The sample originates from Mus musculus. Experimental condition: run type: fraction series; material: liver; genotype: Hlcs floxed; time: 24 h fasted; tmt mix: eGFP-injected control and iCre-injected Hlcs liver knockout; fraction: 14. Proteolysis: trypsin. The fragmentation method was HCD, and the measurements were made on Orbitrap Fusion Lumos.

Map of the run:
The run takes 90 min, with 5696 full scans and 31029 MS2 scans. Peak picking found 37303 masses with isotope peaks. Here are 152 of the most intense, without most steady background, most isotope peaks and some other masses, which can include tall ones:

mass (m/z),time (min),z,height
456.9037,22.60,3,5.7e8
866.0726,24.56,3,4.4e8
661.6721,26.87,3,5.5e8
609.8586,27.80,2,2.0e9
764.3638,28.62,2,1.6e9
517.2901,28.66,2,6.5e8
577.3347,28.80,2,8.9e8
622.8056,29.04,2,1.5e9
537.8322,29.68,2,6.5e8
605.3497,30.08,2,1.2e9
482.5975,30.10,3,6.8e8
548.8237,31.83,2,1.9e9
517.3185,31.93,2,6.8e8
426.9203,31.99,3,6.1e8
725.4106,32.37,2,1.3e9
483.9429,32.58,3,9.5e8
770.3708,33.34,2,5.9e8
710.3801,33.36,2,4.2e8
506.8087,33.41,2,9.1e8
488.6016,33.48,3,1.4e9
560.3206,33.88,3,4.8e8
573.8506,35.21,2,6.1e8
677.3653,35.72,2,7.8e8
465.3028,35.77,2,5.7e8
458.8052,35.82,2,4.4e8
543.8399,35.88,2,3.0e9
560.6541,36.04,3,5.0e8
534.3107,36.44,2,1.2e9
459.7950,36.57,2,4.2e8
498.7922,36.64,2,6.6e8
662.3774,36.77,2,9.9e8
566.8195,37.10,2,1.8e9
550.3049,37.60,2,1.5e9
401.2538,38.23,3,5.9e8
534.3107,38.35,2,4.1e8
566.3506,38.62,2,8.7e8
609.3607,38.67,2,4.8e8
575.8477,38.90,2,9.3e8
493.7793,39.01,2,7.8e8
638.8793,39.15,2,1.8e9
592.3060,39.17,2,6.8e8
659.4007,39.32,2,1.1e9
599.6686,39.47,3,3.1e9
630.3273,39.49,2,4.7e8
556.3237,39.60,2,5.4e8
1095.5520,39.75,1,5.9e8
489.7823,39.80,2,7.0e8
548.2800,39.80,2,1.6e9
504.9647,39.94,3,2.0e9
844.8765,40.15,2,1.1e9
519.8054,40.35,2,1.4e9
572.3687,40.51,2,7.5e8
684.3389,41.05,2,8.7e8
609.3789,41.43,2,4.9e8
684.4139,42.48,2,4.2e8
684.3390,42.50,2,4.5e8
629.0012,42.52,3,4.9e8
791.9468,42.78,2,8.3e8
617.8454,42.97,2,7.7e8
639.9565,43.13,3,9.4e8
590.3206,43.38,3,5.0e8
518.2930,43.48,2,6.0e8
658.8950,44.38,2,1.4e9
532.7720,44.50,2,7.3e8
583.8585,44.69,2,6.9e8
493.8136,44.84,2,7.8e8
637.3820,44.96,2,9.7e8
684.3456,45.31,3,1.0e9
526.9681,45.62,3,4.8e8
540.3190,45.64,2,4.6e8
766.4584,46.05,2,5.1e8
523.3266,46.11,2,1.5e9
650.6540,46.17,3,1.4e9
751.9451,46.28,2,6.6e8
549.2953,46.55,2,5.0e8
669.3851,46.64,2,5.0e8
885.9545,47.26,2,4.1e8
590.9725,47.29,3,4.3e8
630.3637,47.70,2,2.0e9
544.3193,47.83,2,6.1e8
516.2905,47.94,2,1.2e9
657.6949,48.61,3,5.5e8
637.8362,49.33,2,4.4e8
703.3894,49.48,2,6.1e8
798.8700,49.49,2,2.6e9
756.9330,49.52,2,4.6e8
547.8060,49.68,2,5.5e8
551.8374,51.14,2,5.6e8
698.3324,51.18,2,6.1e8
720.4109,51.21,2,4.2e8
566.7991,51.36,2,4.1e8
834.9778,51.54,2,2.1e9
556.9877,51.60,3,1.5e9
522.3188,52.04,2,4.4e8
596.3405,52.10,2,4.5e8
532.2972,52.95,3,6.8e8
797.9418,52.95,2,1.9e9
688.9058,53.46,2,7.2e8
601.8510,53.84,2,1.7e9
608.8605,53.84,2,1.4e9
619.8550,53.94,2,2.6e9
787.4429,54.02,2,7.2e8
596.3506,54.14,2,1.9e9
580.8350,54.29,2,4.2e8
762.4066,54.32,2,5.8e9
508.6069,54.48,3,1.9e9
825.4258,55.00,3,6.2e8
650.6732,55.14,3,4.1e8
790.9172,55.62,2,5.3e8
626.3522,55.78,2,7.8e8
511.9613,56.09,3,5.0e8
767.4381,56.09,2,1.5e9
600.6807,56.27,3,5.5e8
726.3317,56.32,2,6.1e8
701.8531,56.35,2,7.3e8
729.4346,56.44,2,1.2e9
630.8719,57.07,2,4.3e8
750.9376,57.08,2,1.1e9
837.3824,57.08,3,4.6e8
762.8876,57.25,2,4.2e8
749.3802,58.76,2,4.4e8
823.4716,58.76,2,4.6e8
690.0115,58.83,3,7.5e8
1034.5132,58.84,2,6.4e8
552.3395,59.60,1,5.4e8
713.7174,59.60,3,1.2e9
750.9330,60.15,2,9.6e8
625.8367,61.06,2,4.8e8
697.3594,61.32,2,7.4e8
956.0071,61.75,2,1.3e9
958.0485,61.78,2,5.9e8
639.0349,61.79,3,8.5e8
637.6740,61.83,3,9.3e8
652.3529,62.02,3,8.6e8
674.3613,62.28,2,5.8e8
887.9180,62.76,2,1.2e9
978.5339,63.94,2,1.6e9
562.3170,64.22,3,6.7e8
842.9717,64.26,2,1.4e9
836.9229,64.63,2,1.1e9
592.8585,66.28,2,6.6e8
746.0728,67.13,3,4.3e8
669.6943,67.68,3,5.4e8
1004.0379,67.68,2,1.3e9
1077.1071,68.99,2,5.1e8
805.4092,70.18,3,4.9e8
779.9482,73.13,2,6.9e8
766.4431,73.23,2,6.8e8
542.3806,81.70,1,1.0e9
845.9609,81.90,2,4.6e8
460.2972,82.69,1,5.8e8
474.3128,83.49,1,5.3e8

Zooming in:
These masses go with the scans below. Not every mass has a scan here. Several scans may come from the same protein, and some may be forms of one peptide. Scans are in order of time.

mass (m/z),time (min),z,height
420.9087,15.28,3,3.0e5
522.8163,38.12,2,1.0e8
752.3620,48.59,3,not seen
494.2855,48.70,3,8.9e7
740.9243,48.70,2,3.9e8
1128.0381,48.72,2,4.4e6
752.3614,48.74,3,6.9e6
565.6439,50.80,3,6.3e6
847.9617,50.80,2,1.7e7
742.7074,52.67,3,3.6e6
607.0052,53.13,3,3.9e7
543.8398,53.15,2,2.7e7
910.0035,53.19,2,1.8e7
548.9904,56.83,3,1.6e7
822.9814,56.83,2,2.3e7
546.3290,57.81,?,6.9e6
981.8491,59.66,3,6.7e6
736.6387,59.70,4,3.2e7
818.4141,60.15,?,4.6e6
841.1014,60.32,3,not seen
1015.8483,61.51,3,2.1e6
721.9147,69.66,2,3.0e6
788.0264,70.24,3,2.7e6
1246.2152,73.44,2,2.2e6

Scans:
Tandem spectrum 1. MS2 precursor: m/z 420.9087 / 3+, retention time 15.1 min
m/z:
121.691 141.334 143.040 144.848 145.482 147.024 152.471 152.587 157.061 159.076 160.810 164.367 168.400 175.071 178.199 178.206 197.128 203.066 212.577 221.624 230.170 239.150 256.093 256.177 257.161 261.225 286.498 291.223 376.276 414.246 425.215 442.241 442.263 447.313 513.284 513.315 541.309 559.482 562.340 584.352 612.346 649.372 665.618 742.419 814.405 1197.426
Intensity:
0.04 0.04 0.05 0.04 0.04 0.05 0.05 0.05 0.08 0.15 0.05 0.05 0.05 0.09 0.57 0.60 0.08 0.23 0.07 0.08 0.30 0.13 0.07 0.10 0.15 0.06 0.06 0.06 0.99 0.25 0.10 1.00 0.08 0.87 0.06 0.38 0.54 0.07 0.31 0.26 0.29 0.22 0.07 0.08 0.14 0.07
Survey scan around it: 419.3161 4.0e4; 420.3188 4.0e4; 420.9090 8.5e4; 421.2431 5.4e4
Labelled peaks: 376.276 y1; 447.313 y2; 562.340 y3; 649.372 y4; 256.177 b2; 442.241 b4; 221.624 b4(2+); 541.309 b5; 612.346 b6; 814.405 b8; 239.150 b2-NH3; 425.215 b4-NH3; 414.246 a4; 513.315 a5; 584.352 a6; 159.076 internal-AS; 175.071 internal-SD-CO; 203.066 internal-SD; 230.170 whole tag
Candidate sequences:
1. VRGEVASDAK[+229.1629], probability 0.99

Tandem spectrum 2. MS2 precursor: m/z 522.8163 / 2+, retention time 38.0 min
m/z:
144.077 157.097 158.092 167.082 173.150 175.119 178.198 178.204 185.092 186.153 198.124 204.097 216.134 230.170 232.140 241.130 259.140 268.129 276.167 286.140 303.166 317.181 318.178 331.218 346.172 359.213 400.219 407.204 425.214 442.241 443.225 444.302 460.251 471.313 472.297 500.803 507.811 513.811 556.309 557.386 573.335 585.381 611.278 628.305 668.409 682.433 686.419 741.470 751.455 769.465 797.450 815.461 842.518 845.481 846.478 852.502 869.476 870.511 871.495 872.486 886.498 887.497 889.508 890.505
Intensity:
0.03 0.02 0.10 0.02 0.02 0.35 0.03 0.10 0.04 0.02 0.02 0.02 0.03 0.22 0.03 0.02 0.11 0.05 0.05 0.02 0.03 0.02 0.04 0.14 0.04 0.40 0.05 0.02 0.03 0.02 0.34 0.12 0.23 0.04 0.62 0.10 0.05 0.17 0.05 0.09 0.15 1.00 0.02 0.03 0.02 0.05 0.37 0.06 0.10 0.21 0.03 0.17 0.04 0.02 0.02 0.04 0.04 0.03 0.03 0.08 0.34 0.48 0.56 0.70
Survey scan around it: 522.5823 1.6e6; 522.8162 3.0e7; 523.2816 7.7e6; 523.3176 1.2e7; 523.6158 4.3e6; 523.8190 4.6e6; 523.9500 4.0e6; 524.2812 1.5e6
Labelled peaks: 175.119 y1; 276.167 y2; 460.251 y4; 573.335 y5; 686.419 y6; 359.213 b1; 472.297 b2; 585.381 b3; 682.433 b4; 769.465 b5; 870.511 b6; 158.092 y1-NH3; 259.140 y2-NH3; 346.172 y3-NH3; 442.241 y4-H2O; 443.225 y4-NH3; 556.309 y5-NH3; 668.409 y6-H2O; 751.455 b5-H2O; 852.502 b6-H2O; 331.218 a1; 444.302 a2; 557.386 a3; 741.470 a5; 842.518 a6; 513.811 prec-H2O(2+); 157.097 internal-PS-CO; 167.082 internal-PS-H2O; 185.092 internal-PS; 268.129 internal-PST-H2O; 286.140 internal-PST; 230.170 whole tag
Candidate sequences:
1. [+229.1629]-EILPSTR, probability 0.99

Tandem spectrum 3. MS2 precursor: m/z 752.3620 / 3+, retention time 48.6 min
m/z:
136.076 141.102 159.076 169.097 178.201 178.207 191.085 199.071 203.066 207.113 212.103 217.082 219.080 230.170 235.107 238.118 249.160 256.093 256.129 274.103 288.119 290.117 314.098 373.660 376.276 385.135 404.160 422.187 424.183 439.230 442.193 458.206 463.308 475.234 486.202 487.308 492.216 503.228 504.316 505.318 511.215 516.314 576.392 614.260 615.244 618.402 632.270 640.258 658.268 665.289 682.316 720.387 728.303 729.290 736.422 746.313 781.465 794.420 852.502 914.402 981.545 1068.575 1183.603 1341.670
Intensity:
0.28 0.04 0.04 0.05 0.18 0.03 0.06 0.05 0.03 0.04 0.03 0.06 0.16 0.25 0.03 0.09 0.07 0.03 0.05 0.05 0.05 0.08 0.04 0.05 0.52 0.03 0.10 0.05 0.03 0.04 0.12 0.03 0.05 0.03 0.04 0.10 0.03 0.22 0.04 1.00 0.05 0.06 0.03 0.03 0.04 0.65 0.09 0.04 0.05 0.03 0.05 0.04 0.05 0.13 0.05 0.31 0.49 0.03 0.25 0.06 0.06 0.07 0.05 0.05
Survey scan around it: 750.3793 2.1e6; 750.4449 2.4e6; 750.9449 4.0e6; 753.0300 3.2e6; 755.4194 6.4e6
Labelled peaks: 376.276 y1; 505.318 y2; 618.402 y3; 781.465 y4; 852.502 y5; 981.545 y6; 1068.575 y7; 1183.603 y8; 1341.670 y10; 219.080 b2; 290.117 b3; 404.160 b4; 503.228 b5; 632.270 b6; 746.313 b7; 914.402 b9; 487.308 y2-H2O; 439.230 b5-CH4SO; 486.202 b5-NH3; 614.260 b6-H2O; 615.244 b6-NH3; 682.316 b7-CH4SO; 728.303 b7-H2O; 729.290 b7-NH3; 191.085 a2; 475.234 a5; 141.102 internal-PA-CO; 159.076 internal-AS; 169.097 internal-PA; 199.071 internal-SE-H2O; 203.066 internal-DS; 207.113 internal-AY-CO; 212.103 internal-NP; 217.082 internal-SE; 235.107 internal-AY; 238.118 internal-PAS-H2O; 256.093 internal-SAD-H2O; 256.129 internal-PAS; 274.103 internal-SAD; 288.119 internal-SEA; 442.193 internal-PASAD; 136.076 immonium Y; 230.170 whole tag
Candidate sequences:
1. M[+15.9949]AANVENPASADSEAYIEK[+229.1629], probability 0.99

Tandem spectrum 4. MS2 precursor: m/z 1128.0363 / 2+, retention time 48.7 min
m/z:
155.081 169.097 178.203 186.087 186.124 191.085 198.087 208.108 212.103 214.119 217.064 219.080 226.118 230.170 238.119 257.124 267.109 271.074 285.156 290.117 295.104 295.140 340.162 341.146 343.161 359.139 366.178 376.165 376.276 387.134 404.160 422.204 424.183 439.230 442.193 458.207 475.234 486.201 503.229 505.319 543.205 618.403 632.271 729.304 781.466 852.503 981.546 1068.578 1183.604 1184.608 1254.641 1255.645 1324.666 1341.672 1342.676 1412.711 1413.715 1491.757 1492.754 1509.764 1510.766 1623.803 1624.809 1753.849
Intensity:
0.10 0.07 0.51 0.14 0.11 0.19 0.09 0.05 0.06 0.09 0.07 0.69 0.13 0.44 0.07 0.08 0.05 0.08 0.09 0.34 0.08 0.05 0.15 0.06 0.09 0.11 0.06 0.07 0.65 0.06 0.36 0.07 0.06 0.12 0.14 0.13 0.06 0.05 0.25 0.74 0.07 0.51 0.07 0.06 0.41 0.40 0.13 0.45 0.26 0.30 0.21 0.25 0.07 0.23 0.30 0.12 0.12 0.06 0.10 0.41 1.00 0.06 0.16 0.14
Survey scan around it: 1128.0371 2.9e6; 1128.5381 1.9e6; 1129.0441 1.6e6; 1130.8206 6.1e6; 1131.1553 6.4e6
The same neutral mass as scan 3, in a different charge state and at about the same time. Shared peaks include scan 3's y2, y3, y4, y5, y6, y7, y8 and y10.
Labelled peaks: 376.276 y1; 505.319 y2; 618.403 y3; 781.466 y4; 852.503 y5; 981.546 y6; 1068.578 y7; 1183.604 y8; 1254.641 y9; 1341.672 y10; 1412.711 y11; 1509.764 y12; 1623.803 y13; 219.080 b2; 290.117 b3; 404.160 b4; 503.229 b5; 632.271 b6; 1491.757 y12-H2O; 155.081 b2-CH4SO; 226.118 b3-CH4SO; 340.162 b4-CH4SO; 387.134 b4-NH3; 439.230 b5-CH4SO; 486.201 b5-NH3; 191.085 a2; 376.165 a4; 475.234 a5; 169.097 internal-PA; 186.087 internal-AN; 186.124 internal-NV-CO; 212.103 internal-NP; 214.119 internal-NV; 257.124 internal-AAN; 285.156 internal-ANV; 341.146 internal-ENP; 343.161 internal-NVE; 442.193 internal-PASAD; 230.170 whole tag; 1184.608 y8+i; 1255.645 y9+i; 1342.676 y10+i; 1413.715 y11+i; 1492.754 y12-H2O+i
Candidate sequences:
1. M[+15.9949]AANVENPASADSEAYIEK[+229.1629], probability 0.99

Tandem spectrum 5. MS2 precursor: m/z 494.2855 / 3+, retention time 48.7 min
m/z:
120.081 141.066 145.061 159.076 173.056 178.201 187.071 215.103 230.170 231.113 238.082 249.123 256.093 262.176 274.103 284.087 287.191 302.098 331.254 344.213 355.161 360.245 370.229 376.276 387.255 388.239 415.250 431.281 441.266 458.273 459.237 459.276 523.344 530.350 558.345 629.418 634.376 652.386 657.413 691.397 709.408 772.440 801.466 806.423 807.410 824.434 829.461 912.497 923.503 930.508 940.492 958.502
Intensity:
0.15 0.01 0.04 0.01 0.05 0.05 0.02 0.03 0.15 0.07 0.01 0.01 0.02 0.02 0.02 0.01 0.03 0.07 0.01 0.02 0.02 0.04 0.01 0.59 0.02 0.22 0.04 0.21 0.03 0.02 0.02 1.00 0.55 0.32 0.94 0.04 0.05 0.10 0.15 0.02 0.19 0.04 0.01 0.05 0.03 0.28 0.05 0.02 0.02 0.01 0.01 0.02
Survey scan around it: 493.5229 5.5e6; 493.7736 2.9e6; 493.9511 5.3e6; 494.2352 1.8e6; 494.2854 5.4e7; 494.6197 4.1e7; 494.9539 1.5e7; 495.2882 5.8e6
Labelled peaks: 376.276 y1; 523.344 y2; 262.176 y2(2+); 652.386 y3; 709.408 y4; 824.434 y5; 923.503 y6; 287.191 b1; 388.239 b2; 459.276 b3; 558.345 b4; 657.413 b5; 772.440 b6; 829.461 b7; 958.502 b8; 634.376 y3-H2O; 691.397 y4-H2O; 806.423 y5-H2O; 807.410 y5-NH3; 370.229 b2-H2O; 441.266 b3-H2O; 940.492 b8-H2O; 360.245 a2; 431.281 a3; 530.350 a4; 629.418 a5; 801.466 a7; 930.508 a8; 145.061 internal-N[+0.9840]G-CO; 159.076 internal-GE-CO; 173.056 internal-N[+0.9840]G; 187.071 internal-GE; 215.103 internal-VN[+0.9840]; 284.087 internal-N[+0.9840]GE-H2O; 302.098 internal-N[+0.9840]GE; 120.081 immonium F; 230.170 whole tag
Candidate sequences:
1. [+229.1629]-GTAVVN[+0.9840]GEFK[+229.1629], probability 0.99

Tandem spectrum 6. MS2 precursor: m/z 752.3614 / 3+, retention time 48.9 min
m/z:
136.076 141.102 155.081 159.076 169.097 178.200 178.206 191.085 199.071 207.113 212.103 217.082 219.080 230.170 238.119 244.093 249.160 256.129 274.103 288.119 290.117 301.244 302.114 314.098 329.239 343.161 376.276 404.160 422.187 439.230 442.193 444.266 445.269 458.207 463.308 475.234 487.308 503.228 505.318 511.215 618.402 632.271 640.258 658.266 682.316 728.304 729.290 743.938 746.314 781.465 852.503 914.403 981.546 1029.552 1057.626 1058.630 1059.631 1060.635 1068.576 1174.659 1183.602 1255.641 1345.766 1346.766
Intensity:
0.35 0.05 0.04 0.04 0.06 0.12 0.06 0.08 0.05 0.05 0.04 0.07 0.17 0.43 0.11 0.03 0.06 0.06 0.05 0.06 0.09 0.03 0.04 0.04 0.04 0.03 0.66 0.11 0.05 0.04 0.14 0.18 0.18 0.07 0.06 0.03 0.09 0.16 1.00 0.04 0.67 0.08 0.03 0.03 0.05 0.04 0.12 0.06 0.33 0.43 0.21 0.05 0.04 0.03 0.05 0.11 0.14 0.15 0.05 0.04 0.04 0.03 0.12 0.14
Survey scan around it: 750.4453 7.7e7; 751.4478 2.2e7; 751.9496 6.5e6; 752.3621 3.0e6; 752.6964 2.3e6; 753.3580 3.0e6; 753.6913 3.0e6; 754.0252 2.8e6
The same precursor as scan 3 and at about the same time. The peaks in common include that scan's y1, y2, y3, y4, y5, y6, y7 and y8.
Labelled peaks: 376.276 y1; 505.318 y2; 618.402 y3; 781.465 y4; 852.503 y5; 981.546 y6; 1068.576 y7; 1183.602 y8; 219.080 b2; 290.117 b3; 404.160 b4; 503.228 b5; 632.271 b6; 746.314 b7; 914.403 b9; 487.308 y2-H2O; 155.081 b2-CH4SO; 439.230 b5-CH4SO; 682.316 b7-CH4SO; 728.304 b7-H2O; 729.290 b7-NH3; 191.085 a2; 475.234 a5; 141.102 internal-PA-CO; 159.076 internal-AS; 169.097 internal-PA; 199.071 internal-SE-H2O; 212.103 internal-NP; 217.082 internal-SE; 238.119 internal-PAS-H2O; 244.093 internal-EN; 256.129 internal-PAS; 274.103 internal-SAD; 288.119 internal-SEA; 343.161 internal-NVE; 442.193 internal-PASAD; 136.076 immonium Y; 230.170 whole tag
Candidate sequences:
1. M[+15.9949]AANVENPASADSEAYIEK[+229.1629], probability 0.99

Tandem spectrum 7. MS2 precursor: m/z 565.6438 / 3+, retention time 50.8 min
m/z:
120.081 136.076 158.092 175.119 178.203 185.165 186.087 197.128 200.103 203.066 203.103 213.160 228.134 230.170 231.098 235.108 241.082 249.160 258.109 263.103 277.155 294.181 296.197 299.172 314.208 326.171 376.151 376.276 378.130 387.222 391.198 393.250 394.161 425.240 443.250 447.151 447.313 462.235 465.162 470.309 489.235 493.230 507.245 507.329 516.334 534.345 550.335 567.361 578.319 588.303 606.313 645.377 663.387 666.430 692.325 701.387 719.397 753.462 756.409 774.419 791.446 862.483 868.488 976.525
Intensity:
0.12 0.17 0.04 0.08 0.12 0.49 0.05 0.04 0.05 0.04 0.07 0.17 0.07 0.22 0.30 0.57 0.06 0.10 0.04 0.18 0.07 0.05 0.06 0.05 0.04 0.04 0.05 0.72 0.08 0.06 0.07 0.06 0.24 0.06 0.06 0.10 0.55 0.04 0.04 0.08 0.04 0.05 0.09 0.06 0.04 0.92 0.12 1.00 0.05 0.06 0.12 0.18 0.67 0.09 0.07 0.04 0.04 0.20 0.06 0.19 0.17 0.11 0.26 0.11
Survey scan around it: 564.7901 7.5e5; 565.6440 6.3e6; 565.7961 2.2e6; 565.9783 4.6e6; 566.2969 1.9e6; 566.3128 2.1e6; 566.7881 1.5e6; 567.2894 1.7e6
Labelled peaks: 376.276 y1; 447.313 y2; 534.345 y3; 663.387 y4; 791.446 y5; 862.483 y6; 976.525 y7; 213.160 b2; 314.208 b3; 443.250 b4; 606.313 b5; 719.397 b6; 516.334 y3-H2O; 645.377 y4-H2O; 774.419 y5-NH3; 387.222 y5-H2O(2+); 296.197 b3-H2O; 425.240 b4-H2O; 588.303 b5-H2O; 701.387 b6-H2O; 185.165 a2; 578.319 a5; 158.092 internal-NA-CO; 186.087 internal-NA; 200.103 internal-AQ; 203.103 internal-TE-CO; 228.134 internal-LN; 231.098 internal-TE; 249.160 internal-YL-CO; 258.109 internal-QE; 277.155 internal-YL; 299.172 internal-LNA; 376.151 internal-TEY-H2O; 391.198 internal-YLN; 394.161 internal-TEY; 462.235 internal-YLNA; 507.245 internal-ITEY; 136.076 immonium Y; 230.170 whole tag
Candidate sequences:
1. VITEYLNAQESAK[+229.1629], probability 0.99

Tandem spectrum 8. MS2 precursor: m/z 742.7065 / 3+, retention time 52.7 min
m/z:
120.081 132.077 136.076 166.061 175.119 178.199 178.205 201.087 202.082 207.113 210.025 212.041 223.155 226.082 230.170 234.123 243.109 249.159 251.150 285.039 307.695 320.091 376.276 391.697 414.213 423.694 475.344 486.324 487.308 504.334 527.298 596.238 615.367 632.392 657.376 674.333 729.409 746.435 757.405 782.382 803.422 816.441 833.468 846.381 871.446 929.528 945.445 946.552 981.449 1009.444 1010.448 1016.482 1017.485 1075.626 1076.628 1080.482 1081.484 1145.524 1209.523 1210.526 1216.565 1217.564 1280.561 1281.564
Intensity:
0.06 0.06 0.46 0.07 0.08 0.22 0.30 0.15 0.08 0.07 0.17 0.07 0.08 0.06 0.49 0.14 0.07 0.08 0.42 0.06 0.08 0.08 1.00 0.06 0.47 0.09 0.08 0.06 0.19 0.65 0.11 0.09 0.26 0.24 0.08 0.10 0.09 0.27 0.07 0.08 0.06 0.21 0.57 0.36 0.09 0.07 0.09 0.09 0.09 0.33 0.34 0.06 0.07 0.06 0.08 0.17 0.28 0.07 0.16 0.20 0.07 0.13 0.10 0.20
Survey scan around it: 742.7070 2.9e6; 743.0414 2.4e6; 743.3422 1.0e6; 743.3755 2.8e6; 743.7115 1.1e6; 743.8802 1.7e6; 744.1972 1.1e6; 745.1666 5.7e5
Labelled peaks: 376.276 y1; 504.334 y2; 632.392 y3; 746.435 y4; 833.468 y5; 946.552 y6; 251.150 b2; 414.213 b3; 527.298 b4; 674.333 b5; 846.381 b7; 423.694 b7(2+); 1009.444 b8; 1080.482 b9; 1209.523 b10; 1280.561 b11; 486.324 y2-H2O; 487.308 y2-NH3; 615.367 y3-NH3; 729.409 y4-NH3; 816.441 y5-NH3; 929.528 y6-NH3; 782.382 b7-CH4SO; 945.445 b8-CH4SO; 1016.482 b9-CH4SO; 1145.524 b10-CH4SO; 1216.565 b11-CH4SO; 223.155 a2; 981.449 a8; 201.087 internal-AE; 202.082 internal-SN; 243.109 internal-NQ; 320.091 internal-M[+15.9949]GD; 136.076 immonium Y; 230.170 whole tag; 1010.448 b8+i; 1017.485 b9-CH4SO+i; 1210.526 b10+i
Candidate sequences:
1. LHYIM[+15.9949]GDYAEALSNQQK[+229.1629], probability 0.99

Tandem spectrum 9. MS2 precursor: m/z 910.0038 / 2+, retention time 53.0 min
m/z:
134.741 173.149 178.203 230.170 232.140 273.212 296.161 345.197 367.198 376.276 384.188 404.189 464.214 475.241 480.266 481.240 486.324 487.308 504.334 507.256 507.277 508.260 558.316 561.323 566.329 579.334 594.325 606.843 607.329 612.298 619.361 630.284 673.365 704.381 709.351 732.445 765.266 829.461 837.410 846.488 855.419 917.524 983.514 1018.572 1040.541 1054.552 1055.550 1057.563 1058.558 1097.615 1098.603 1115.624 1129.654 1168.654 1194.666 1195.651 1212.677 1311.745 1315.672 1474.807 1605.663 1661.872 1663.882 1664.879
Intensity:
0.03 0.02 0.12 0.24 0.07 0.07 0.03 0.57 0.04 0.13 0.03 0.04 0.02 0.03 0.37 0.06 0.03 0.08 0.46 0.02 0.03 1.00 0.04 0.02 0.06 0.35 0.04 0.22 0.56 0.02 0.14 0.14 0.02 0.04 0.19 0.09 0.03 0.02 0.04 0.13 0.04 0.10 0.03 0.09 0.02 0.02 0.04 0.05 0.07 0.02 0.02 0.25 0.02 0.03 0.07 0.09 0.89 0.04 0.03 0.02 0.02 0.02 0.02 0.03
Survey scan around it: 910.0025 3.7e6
Labelled peaks: 376.276 y1; 504.334 y2; 619.361 y3; 732.445 y4; 846.488 y5; 917.524 y6; 1018.572 y7; 1115.624 y8; 558.316 y8(2+); 1212.677 y9; 606.843 y9(2+); 1311.745 y10; 1474.807 y11; 345.197 b1; 508.260 b2; 607.329 b3; 704.381 b4; 1315.672 b10; 486.324 y2-H2O; 487.308 y2-NH3; 829.461 y5-NH3; 1097.615 y8-H2O; 1098.603 y8-NH3; 1194.666 y9-H2O; 1195.651 y9-NH3; 480.266 a2; 579.334 a3; 296.161 internal-PPT; 367.198 internal-PPTA; 384.188 internal-PTAN; 481.240 internal-PPTAN; 594.325 internal-PPTANL; 612.298 internal-PTANLD; 230.170 whole tag
Candidate sequences:
1. [+229.1629]-DYVPPTANLDQK[+229.1629], probability 0.99

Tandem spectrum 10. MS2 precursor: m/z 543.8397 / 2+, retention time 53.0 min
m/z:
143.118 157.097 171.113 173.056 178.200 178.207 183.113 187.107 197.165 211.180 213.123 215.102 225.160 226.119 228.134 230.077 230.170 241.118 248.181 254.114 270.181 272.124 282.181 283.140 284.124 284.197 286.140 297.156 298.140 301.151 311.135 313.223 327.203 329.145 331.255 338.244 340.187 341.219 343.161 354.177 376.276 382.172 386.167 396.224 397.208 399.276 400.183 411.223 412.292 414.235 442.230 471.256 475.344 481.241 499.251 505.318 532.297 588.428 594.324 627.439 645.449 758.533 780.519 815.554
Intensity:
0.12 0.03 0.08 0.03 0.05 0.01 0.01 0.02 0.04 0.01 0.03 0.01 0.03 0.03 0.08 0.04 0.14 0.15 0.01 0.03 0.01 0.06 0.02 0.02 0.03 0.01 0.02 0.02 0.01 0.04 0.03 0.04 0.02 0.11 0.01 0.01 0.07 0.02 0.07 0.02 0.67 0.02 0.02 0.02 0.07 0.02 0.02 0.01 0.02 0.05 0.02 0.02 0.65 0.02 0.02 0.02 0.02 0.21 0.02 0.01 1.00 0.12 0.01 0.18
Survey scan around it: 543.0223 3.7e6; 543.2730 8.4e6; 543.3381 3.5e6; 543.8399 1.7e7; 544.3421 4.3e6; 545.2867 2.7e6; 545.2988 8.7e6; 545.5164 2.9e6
Labelled peaks: 376.276 y1; 475.344 y2; 588.428 y3; 645.449 y4; 758.533 y5; 815.554 y6; 173.056 b2; 272.124 b3; 329.145 b4; 442.230 b5; 499.251 b6; 627.439 y4-H2O; 254.114 b3-H2O; 311.135 b4-H2O; 481.241 b6-H2O; 594.324 b7-H2O; 301.151 a4; 414.235 a5; 471.256 a6; 143.118 internal-GL-CO; 157.097 internal-VG; 171.113 internal-GL; 187.107 internal-DV-CO; 215.102 internal-DV; 228.134 internal-GLG; 270.181 internal-VGL; 284.197 internal-LGL; 327.203 internal-VGLG; 341.219 internal-GLGL; 230.170 whole tag
Candidate sequences:
1. GDVGLGLVK[+229.1629], probability 0.99

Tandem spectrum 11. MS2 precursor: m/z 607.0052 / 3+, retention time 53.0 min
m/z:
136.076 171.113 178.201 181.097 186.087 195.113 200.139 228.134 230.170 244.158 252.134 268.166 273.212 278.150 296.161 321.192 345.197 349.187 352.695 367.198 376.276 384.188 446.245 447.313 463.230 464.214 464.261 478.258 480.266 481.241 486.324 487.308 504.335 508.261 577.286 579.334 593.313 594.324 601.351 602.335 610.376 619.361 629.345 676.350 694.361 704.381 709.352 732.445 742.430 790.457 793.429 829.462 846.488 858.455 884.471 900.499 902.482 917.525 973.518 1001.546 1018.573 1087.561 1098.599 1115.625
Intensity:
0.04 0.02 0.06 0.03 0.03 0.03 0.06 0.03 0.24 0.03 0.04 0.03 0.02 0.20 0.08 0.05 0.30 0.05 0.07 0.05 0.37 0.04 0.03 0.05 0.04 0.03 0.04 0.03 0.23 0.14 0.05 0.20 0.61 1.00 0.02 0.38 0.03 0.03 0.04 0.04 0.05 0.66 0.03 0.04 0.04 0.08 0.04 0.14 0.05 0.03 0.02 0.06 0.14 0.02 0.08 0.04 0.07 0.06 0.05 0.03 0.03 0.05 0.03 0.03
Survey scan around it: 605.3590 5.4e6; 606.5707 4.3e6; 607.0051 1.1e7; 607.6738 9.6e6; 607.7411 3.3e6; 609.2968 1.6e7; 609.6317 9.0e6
The same neutral mass as scan 9, in a different charge state and at about the same time. Recurring here: that scan's y1, y2, y3, y4, y5, y6, y7 and y8.
Labelled peaks: 376.276 y1; 504.335 y2; 619.361 y3; 732.445 y4; 846.488 y5; 917.525 y6; 1018.573 y7; 1115.625 y8; 345.197 b1; 508.261 b2; 704.381 b4; 902.482 b6; 973.518 b7; 1087.561 b8; 486.324 y2-H2O; 487.308 y2-NH3; 244.158 y2-NH3(2+); 601.351 y3-H2O; 602.335 y3-NH3; 829.462 y5-NH3; 900.499 y6-NH3; 1001.546 y7-NH3; 1098.599 y8-NH3; 884.471 b6-H2O; 480.266 a2; 579.334 a3; 186.087 internal-AN; 195.113 internal-PP; 200.139 internal-NL-CO; 228.134 internal-NL; 278.150 internal-PPT-H2O; 296.161 internal-PPT; 367.198 internal-PPTA; 384.188 internal-PTAN; 481.241 internal-PPTAN; 594.324 internal-PPTANL; 136.076 immonium Y; 230.170 whole tag
Candidate sequences:
1. [+229.1629]-DYVPPTANLDQK[+229.1629], probability 0.99

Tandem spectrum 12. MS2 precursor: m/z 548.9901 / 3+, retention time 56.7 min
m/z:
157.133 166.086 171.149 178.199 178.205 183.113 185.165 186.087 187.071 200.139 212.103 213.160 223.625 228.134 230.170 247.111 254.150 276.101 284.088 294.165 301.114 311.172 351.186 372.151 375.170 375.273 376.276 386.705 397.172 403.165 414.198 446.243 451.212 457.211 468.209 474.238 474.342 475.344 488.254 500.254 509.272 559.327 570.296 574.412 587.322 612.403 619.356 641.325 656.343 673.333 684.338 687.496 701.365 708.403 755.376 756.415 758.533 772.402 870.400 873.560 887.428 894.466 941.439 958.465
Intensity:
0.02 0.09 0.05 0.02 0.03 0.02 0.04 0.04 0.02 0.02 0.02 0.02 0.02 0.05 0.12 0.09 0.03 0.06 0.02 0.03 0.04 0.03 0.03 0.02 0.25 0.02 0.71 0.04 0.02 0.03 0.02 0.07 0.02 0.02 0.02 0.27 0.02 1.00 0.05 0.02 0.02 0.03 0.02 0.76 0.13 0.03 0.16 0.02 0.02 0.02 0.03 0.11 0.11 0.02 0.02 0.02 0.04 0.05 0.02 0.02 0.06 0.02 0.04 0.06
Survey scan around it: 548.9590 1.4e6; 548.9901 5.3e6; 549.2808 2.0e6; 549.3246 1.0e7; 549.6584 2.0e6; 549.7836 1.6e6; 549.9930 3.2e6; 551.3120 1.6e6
Labelled peaks: 376.276 y1; 475.344 y2; 574.412 y3; 687.496 y4; 758.533 y5; 873.560 y6; 247.111 b2; 375.170 b3; 474.238 b4; 587.322 b5; 701.365 b6; 772.402 b7; 887.428 b8; 958.465 b9; 183.113 b2-CH4SO; 311.172 b3-CH4SO; 457.211 b4-NH3; 570.296 b5-NH3; 684.338 b6-NH3; 708.403 b7-CH4SO; 755.376 b7-NH3; 870.400 b8-NH3; 894.466 b9-CH4SO; 941.439 b9-NH3; 446.243 a4; 559.327 a5; 185.165 internal-VL-CO; 186.087 internal-NA; 187.071 internal-AD; 200.139 internal-QV-CO; 213.160 internal-VL; 228.134 internal-QV; 276.101 internal-M[+15.9949]Q; 301.114 internal-NAD; 372.151 internal-NADA; 414.198 internal-LNAD; 488.254 internal-M[+15.9949]QVL; 230.170 whole tag
Candidate sequences:
1. VM[+15.9949]QVLNADAIVVK[+229.1629], probability 0.99

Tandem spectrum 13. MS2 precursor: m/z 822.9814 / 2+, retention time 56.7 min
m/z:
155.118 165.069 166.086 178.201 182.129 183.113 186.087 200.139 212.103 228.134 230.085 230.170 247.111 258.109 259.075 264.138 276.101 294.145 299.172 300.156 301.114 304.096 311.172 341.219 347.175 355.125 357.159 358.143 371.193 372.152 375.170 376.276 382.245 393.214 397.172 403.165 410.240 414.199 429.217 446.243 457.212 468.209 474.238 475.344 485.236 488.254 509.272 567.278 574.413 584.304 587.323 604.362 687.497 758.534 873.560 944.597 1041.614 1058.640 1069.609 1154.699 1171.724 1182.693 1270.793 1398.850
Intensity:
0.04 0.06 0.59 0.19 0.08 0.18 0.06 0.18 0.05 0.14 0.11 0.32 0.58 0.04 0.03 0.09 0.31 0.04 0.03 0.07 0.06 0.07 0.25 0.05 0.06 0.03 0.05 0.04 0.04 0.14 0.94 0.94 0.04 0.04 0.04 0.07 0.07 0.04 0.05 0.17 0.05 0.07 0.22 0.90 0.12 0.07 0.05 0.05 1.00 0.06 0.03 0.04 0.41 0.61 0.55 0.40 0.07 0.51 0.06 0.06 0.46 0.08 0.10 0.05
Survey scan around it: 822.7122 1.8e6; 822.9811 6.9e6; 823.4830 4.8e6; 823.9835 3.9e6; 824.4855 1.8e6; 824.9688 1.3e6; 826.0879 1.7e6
Same neutral mass as scan 12, in a different charge state and at about the same time. The peaks in common include scan 12's b4, b5, y1, y2, y3, y4, y5 and y6.
Labelled peaks: 376.276 y1; 475.344 y2; 574.413 y3; 687.497 y4; 758.534 y5; 873.560 y6; 944.597 y7; 1058.640 y8; 1171.724 y9; 1270.793 y10; 1398.850 y11; 247.111 b2; 375.170 b3; 474.238 b4; 587.323 b5; 1041.614 y8-NH3; 1154.699 y9-NH3; 183.113 b2-CH4SO; 311.172 b3-CH4SO; 357.159 b3-H2O; 358.143 b3-NH3; 410.240 b4-CH4SO; 457.212 b4-NH3; 347.175 a3; 446.243 a4; 186.087 internal-NA; 200.139 internal-QV-CO; 228.134 internal-QV; 258.109 internal-ADA; 276.101 internal-M[+15.9949]Q; 299.172 internal-LNA; 300.156 internal-DAI; 301.114 internal-NAD; 341.219 internal-QVL; 371.193 internal-ADAI; 372.152 internal-NADA; 414.199 internal-LNAD; 488.254 internal-M[+15.9949]QVL; 230.170 whole tag
Candidate sequences:
1. VM[+15.9949]QVLNADAIVVK[+229.1629], probability 0.99

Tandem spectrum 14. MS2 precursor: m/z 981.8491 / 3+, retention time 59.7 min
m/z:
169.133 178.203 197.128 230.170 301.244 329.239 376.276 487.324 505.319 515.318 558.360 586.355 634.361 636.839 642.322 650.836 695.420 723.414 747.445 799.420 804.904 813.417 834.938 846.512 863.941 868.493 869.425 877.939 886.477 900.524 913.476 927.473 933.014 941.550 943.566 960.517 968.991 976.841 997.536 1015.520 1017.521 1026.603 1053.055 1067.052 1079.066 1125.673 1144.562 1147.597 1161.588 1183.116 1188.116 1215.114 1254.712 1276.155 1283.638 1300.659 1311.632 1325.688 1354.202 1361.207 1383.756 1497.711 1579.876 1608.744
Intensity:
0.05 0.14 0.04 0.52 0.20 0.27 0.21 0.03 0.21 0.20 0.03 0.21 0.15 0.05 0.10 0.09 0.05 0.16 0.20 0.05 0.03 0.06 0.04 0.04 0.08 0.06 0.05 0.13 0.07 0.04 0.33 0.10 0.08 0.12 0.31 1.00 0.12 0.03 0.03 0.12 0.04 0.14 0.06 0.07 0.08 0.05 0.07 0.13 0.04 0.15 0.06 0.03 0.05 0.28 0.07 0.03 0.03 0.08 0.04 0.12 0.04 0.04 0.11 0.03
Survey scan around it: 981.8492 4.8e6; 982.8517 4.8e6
Labelled peaks: 376.276 y1; 505.319 y2; 634.361 y3; 747.445 y4; 846.512 y5; 943.566 y6; 1215.114 y18(2+); 329.239 b1; 515.318 b2; 586.355 b3; 723.414 b4; 886.477 b5; 1015.520 b6; 1144.562 b7; 1300.659 b8; 650.836 b8(2+); 813.417 b11(2+); 877.939 b12(2+); 927.473 b13(2+); 1026.603 y7-CH4SO; 1125.673 y8-CH4SO; 1254.712 y9-CH4SO; 1383.756 y10-CH4SO; 1579.876 y12-CH4SO; 1183.116 y18-CH4SO(2+); 1283.638 b8-NH3; 642.322 b8-NH3(2+); 804.904 b11-NH3(2+); 869.425 b12-NH3(2+); 301.244 a1; 487.324 a2; 558.360 a3; 695.420 a4; 960.517 prec-CH4SO(3+); 169.133 internal-PV-CO; 197.128 internal-PV; 230.170 whole tag
Candidate sequences:
1. [+229.1629]-VWAHYEERPVEEVM[+15.9949]PVLEEK[+229.1629], probability 0.99

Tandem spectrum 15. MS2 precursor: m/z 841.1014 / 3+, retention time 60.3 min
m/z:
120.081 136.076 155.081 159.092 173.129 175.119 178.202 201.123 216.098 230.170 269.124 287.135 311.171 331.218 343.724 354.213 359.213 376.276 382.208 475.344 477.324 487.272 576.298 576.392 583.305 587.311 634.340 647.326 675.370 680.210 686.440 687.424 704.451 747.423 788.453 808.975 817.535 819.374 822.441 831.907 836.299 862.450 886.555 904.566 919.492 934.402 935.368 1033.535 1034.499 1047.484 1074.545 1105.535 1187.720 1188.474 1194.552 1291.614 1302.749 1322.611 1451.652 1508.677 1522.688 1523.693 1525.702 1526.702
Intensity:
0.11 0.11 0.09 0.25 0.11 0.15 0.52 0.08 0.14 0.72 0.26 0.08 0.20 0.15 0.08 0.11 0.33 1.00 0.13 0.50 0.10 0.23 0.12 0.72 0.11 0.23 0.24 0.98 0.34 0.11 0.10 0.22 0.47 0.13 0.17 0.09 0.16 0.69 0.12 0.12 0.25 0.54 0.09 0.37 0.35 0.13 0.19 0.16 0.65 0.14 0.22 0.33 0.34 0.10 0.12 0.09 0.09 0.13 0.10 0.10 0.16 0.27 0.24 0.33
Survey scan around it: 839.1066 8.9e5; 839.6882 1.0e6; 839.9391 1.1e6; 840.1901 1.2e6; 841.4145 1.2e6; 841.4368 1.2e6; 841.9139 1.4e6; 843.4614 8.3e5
Labelled peaks: 376.276 y1; 477.324 y2; 822.441 y5; 919.492 y6; 1033.535 y7; 576.298 b4; 675.370 b5; 788.453 b6; 1074.545 b9; 230.170 whole tag
Candidate sequences:
1. [+229.1629]-GAM[+15.9949]AVIDGNVMAINPSEETK[+229.1629], probability 0.85

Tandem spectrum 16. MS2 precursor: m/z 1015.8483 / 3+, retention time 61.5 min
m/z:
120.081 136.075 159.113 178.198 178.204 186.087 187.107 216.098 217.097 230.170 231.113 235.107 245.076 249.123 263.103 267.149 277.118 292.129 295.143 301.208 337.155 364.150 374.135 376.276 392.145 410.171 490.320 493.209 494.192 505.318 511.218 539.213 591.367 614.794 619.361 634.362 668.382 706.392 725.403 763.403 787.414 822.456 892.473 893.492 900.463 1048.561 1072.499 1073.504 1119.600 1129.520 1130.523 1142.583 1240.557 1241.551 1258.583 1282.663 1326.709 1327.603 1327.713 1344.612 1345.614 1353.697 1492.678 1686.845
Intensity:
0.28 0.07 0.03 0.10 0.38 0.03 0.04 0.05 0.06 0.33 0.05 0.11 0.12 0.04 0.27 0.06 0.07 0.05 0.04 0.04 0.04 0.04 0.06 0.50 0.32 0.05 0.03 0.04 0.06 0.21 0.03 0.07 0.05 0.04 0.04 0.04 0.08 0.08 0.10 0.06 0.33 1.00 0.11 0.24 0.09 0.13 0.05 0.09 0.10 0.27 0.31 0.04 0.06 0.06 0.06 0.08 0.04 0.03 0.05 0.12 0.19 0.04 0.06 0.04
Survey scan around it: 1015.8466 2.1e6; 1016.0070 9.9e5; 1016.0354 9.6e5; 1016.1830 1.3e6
Labelled peaks: 376.276 y1; 505.318 y2; 634.362 y3; 763.403 y4; 900.463 y5; 301.208 b1; 787.414 b6; 230.170 whole tag
Candidate sequences:
1. [+229.1629]-ALGSNDPM[+15.9949]QSILSSLEQQHEEEK[+229.1629] at M+1, probability 0.85

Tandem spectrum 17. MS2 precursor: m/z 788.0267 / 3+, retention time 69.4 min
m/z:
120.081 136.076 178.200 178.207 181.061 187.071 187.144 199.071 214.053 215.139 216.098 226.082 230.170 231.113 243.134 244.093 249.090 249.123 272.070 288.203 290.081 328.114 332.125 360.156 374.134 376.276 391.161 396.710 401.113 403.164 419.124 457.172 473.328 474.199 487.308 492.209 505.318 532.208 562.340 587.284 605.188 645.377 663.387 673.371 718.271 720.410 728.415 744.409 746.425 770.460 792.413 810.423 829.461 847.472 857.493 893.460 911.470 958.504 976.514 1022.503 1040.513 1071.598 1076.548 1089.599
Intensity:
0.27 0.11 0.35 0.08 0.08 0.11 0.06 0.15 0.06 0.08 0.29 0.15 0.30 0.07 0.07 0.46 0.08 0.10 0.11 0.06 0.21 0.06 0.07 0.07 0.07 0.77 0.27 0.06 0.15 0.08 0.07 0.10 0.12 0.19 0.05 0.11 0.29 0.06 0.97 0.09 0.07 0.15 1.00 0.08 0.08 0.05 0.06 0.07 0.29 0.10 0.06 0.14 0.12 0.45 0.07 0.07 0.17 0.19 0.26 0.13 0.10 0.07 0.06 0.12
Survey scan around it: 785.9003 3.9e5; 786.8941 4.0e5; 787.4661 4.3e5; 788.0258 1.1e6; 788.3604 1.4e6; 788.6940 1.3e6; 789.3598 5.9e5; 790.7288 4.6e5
Labelled peaks: nothing assigned
Candidate sequences: not identified

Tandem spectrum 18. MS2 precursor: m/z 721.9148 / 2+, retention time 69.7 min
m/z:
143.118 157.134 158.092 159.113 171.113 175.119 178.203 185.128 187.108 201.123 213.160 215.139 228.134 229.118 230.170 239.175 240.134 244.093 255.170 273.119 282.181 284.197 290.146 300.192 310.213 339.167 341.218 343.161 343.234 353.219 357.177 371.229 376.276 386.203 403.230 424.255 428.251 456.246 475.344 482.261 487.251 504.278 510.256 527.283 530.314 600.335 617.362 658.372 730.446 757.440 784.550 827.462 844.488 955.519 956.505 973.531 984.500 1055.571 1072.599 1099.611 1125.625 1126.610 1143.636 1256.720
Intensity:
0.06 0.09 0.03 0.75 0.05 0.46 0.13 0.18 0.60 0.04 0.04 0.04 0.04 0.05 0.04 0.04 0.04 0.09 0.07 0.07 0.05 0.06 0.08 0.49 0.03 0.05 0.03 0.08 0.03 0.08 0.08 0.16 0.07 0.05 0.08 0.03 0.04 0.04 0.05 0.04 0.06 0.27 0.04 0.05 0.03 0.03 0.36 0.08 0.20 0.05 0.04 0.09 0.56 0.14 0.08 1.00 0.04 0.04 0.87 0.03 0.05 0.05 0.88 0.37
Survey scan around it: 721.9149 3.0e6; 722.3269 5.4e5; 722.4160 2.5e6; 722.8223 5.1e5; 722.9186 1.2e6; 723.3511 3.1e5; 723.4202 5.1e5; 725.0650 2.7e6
Labelled peaks: 175.119 y1; 290.146 y2; 403.230 y3; 504.278 y4; 617.362 y5; 730.446 y6; 844.488 y7; 973.531 y8; 1072.599 y9; 1143.636 y10; 1256.720 y11; 187.108 b2; 300.192 b3; 371.229 b4; 158.092 y1-NH3; 273.119 y2-NH3; 386.203 y3-NH3; 487.251 y4-NH3; 600.335 y5-NH3; 827.462 y7-NH3; 955.519 y8-H2O; 956.505 y8-NH3; 1055.571 y9-NH3; 1125.625 y10-H2O; 1126.610 y10-NH3; 282.181 b3-H2O; 353.219 b4-H2O; 159.113 a2; 343.234 a4; 143.118 internal-AV-CO; 157.134 internal-LA-CO; 171.113 internal-AV; 185.128 internal-LA; 201.123 internal-VE-CO; 213.160 internal-VL; 215.139 internal-LT; 228.134 internal-NL; 229.118 internal-VE; 244.093 internal-EN; 284.197 internal-VLA; 339.167 internal-ENL-H2O; 341.218 internal-NLL; 343.161 internal-VEN; 357.177 internal-ENL; 456.246 internal-VENL
Candidate sequences:
1. SVLAVENLLTLDR, probability 0.99

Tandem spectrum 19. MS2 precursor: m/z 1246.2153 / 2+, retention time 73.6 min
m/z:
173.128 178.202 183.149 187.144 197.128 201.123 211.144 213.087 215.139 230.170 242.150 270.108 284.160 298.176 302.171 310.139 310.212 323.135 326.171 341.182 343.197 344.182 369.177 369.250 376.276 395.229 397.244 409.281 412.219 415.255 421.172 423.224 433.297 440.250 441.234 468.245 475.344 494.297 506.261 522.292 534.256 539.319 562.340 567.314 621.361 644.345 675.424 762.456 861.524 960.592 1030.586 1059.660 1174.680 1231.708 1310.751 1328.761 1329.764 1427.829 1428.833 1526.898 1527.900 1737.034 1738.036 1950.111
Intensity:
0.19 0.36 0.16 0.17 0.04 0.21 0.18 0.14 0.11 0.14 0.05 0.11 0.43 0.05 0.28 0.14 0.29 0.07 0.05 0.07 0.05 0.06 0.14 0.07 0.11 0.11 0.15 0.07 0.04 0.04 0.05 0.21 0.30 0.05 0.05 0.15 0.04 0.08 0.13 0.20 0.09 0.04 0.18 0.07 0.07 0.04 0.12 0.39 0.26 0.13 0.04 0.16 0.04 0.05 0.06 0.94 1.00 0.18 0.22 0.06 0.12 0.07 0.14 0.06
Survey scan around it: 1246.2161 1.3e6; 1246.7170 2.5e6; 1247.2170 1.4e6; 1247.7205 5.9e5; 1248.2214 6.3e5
Labelled peaks: 376.276 y1; 433.297 y2; 562.340 y3; 675.424 y4; 762.456 y5; 861.524 y6; 960.592 y7; 1059.660 y8; 1174.680 y9; 1231.708 y10; 1328.761 y11; 1427.829 y12; 1526.898 y13; 1737.034 y15; 201.123 b2; 302.171 b3; 415.255 b4; 1310.751 y11-H2O; 1030.586 y18-NH3(2+); 284.160 b3-H2O; 397.244 b4-H2O; 173.128 a2; 183.149 internal-PI-CO; 187.144 internal-LT-CO; 197.128 internal-VP; 211.144 internal-PI; 213.087 internal-PD; 215.139 internal-LT; 242.150 internal-IQ; 270.108 internal-PGD; 310.139 internal-PDP; 310.212 internal-PIV; 326.171 internal-DPI; 343.197 internal-TIQ; 369.177 internal-VPGD; 409.281 internal-PIVV; 423.224 internal-PDPI; 440.250 internal-TIQP; 468.245 internal-PGDVV; 522.292 internal-PDPIV; 567.314 internal-PGDVVV; 621.361 internal-PDPIVV; 230.170 whole tag; 1329.764 y11+i; 1428.833 y12+i; 1738.036 y15+i
Candidate sequences:
1. SLTIQPDPIVVPGDVVVSLEGK[+229.1629], probability 0.99

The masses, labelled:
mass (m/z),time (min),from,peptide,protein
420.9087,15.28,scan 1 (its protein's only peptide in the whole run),VRGEVASDAK[+229.1629],Lgals1 (rests on one peptide)
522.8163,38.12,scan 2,[+229.1629]-EILPSTR,Snd1
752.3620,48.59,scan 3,M[+15.9949]AANVENPASADSEAYIEK[+229.1629],Kif13b
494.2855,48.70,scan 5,[+229.1629]-GTAVVN[+0.9840]GEFK[+229.1629],Prdx3
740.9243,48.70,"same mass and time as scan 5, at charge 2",[+229.1629]-GTAVVN[+0.9840]GEFK[+229.1629],Prdx3
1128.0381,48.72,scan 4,M[+15.9949]AANVENPASADSEAYIEK[+229.1629],Kif13b
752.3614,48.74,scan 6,M[+15.9949]AANVENPASADSEAYIEK[+229.1629],Kif13b
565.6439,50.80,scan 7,VITEYLNAQESAK[+229.1629],Snd1
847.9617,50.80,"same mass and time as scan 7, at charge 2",VITEYLNAQESAK[+229.1629],Snd1
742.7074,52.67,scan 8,LHYIM[+15.9949]GDYAEALSNQQK[+229.1629],Cluh
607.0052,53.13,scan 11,[+229.1629]-DYVPPTANLDQK[+229.1629],Snd1
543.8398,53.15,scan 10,GDVGLGLVK[+229.1629],Snd1
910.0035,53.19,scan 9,[+229.1629]-DYVPPTANLDQK[+229.1629],Snd1
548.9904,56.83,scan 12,VM[+15.9949]QVLNADAIVVK[+229.1629],Snd1
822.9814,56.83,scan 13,VM[+15.9949]QVLNADAIVVK[+229.1629],Snd1
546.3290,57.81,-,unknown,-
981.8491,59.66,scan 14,[+229.1629]-VWAHYEERPVEEVM[+15.9949]PVLEEK[+229.1629],Snd1
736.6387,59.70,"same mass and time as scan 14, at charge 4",[+229.1629]-VWAHYEERPVEEVM[+15.9949]PVLEEK[+229.1629],Snd1
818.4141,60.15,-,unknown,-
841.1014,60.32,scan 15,[+229.1629]-GAM[+15.9949]AVIDGNVMAINPSEETK[+229.1629],Cluh
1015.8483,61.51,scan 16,[+229.1629]-ALGSNDPM[+15.9949]QSILSSLEQQHEEEK[+229.1629] at M+1,Kif13b
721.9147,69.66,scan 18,SVLAVENLLTLDR,Kif13b
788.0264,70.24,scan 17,unknown,-
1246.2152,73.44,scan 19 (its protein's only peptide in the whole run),SLTIQPDPIVVPGDVVVSLEGK[+229.1629],Gm2a (rests on one peptide)

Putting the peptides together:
- Scans 2, 7, 9, 10, 11, 12, 13 and 14: 6 peptides of Staphylococcal nuclease domain-containing protein 1 (Snd1, Q78PY7). These scans cover residues 328-339, 347-359, 657-676, 770-776, 849-857 and 874-886 of its 910 residues.
- Scans 3, 4, 6, 16 and 18: 3 peptides of Kinesin family member 13B (Kif13b, A0A286YCV9). These scans cover residues 600-622, 1323-1341 and 1345-1357 of its 1847 residues.
- Scans 8 and 15: 2 peptides of Clustered mitochondria protein homolog (Cluh, Q5SW19). These scans cover residues 396-415 and 1031-1047 of its 1315 residues.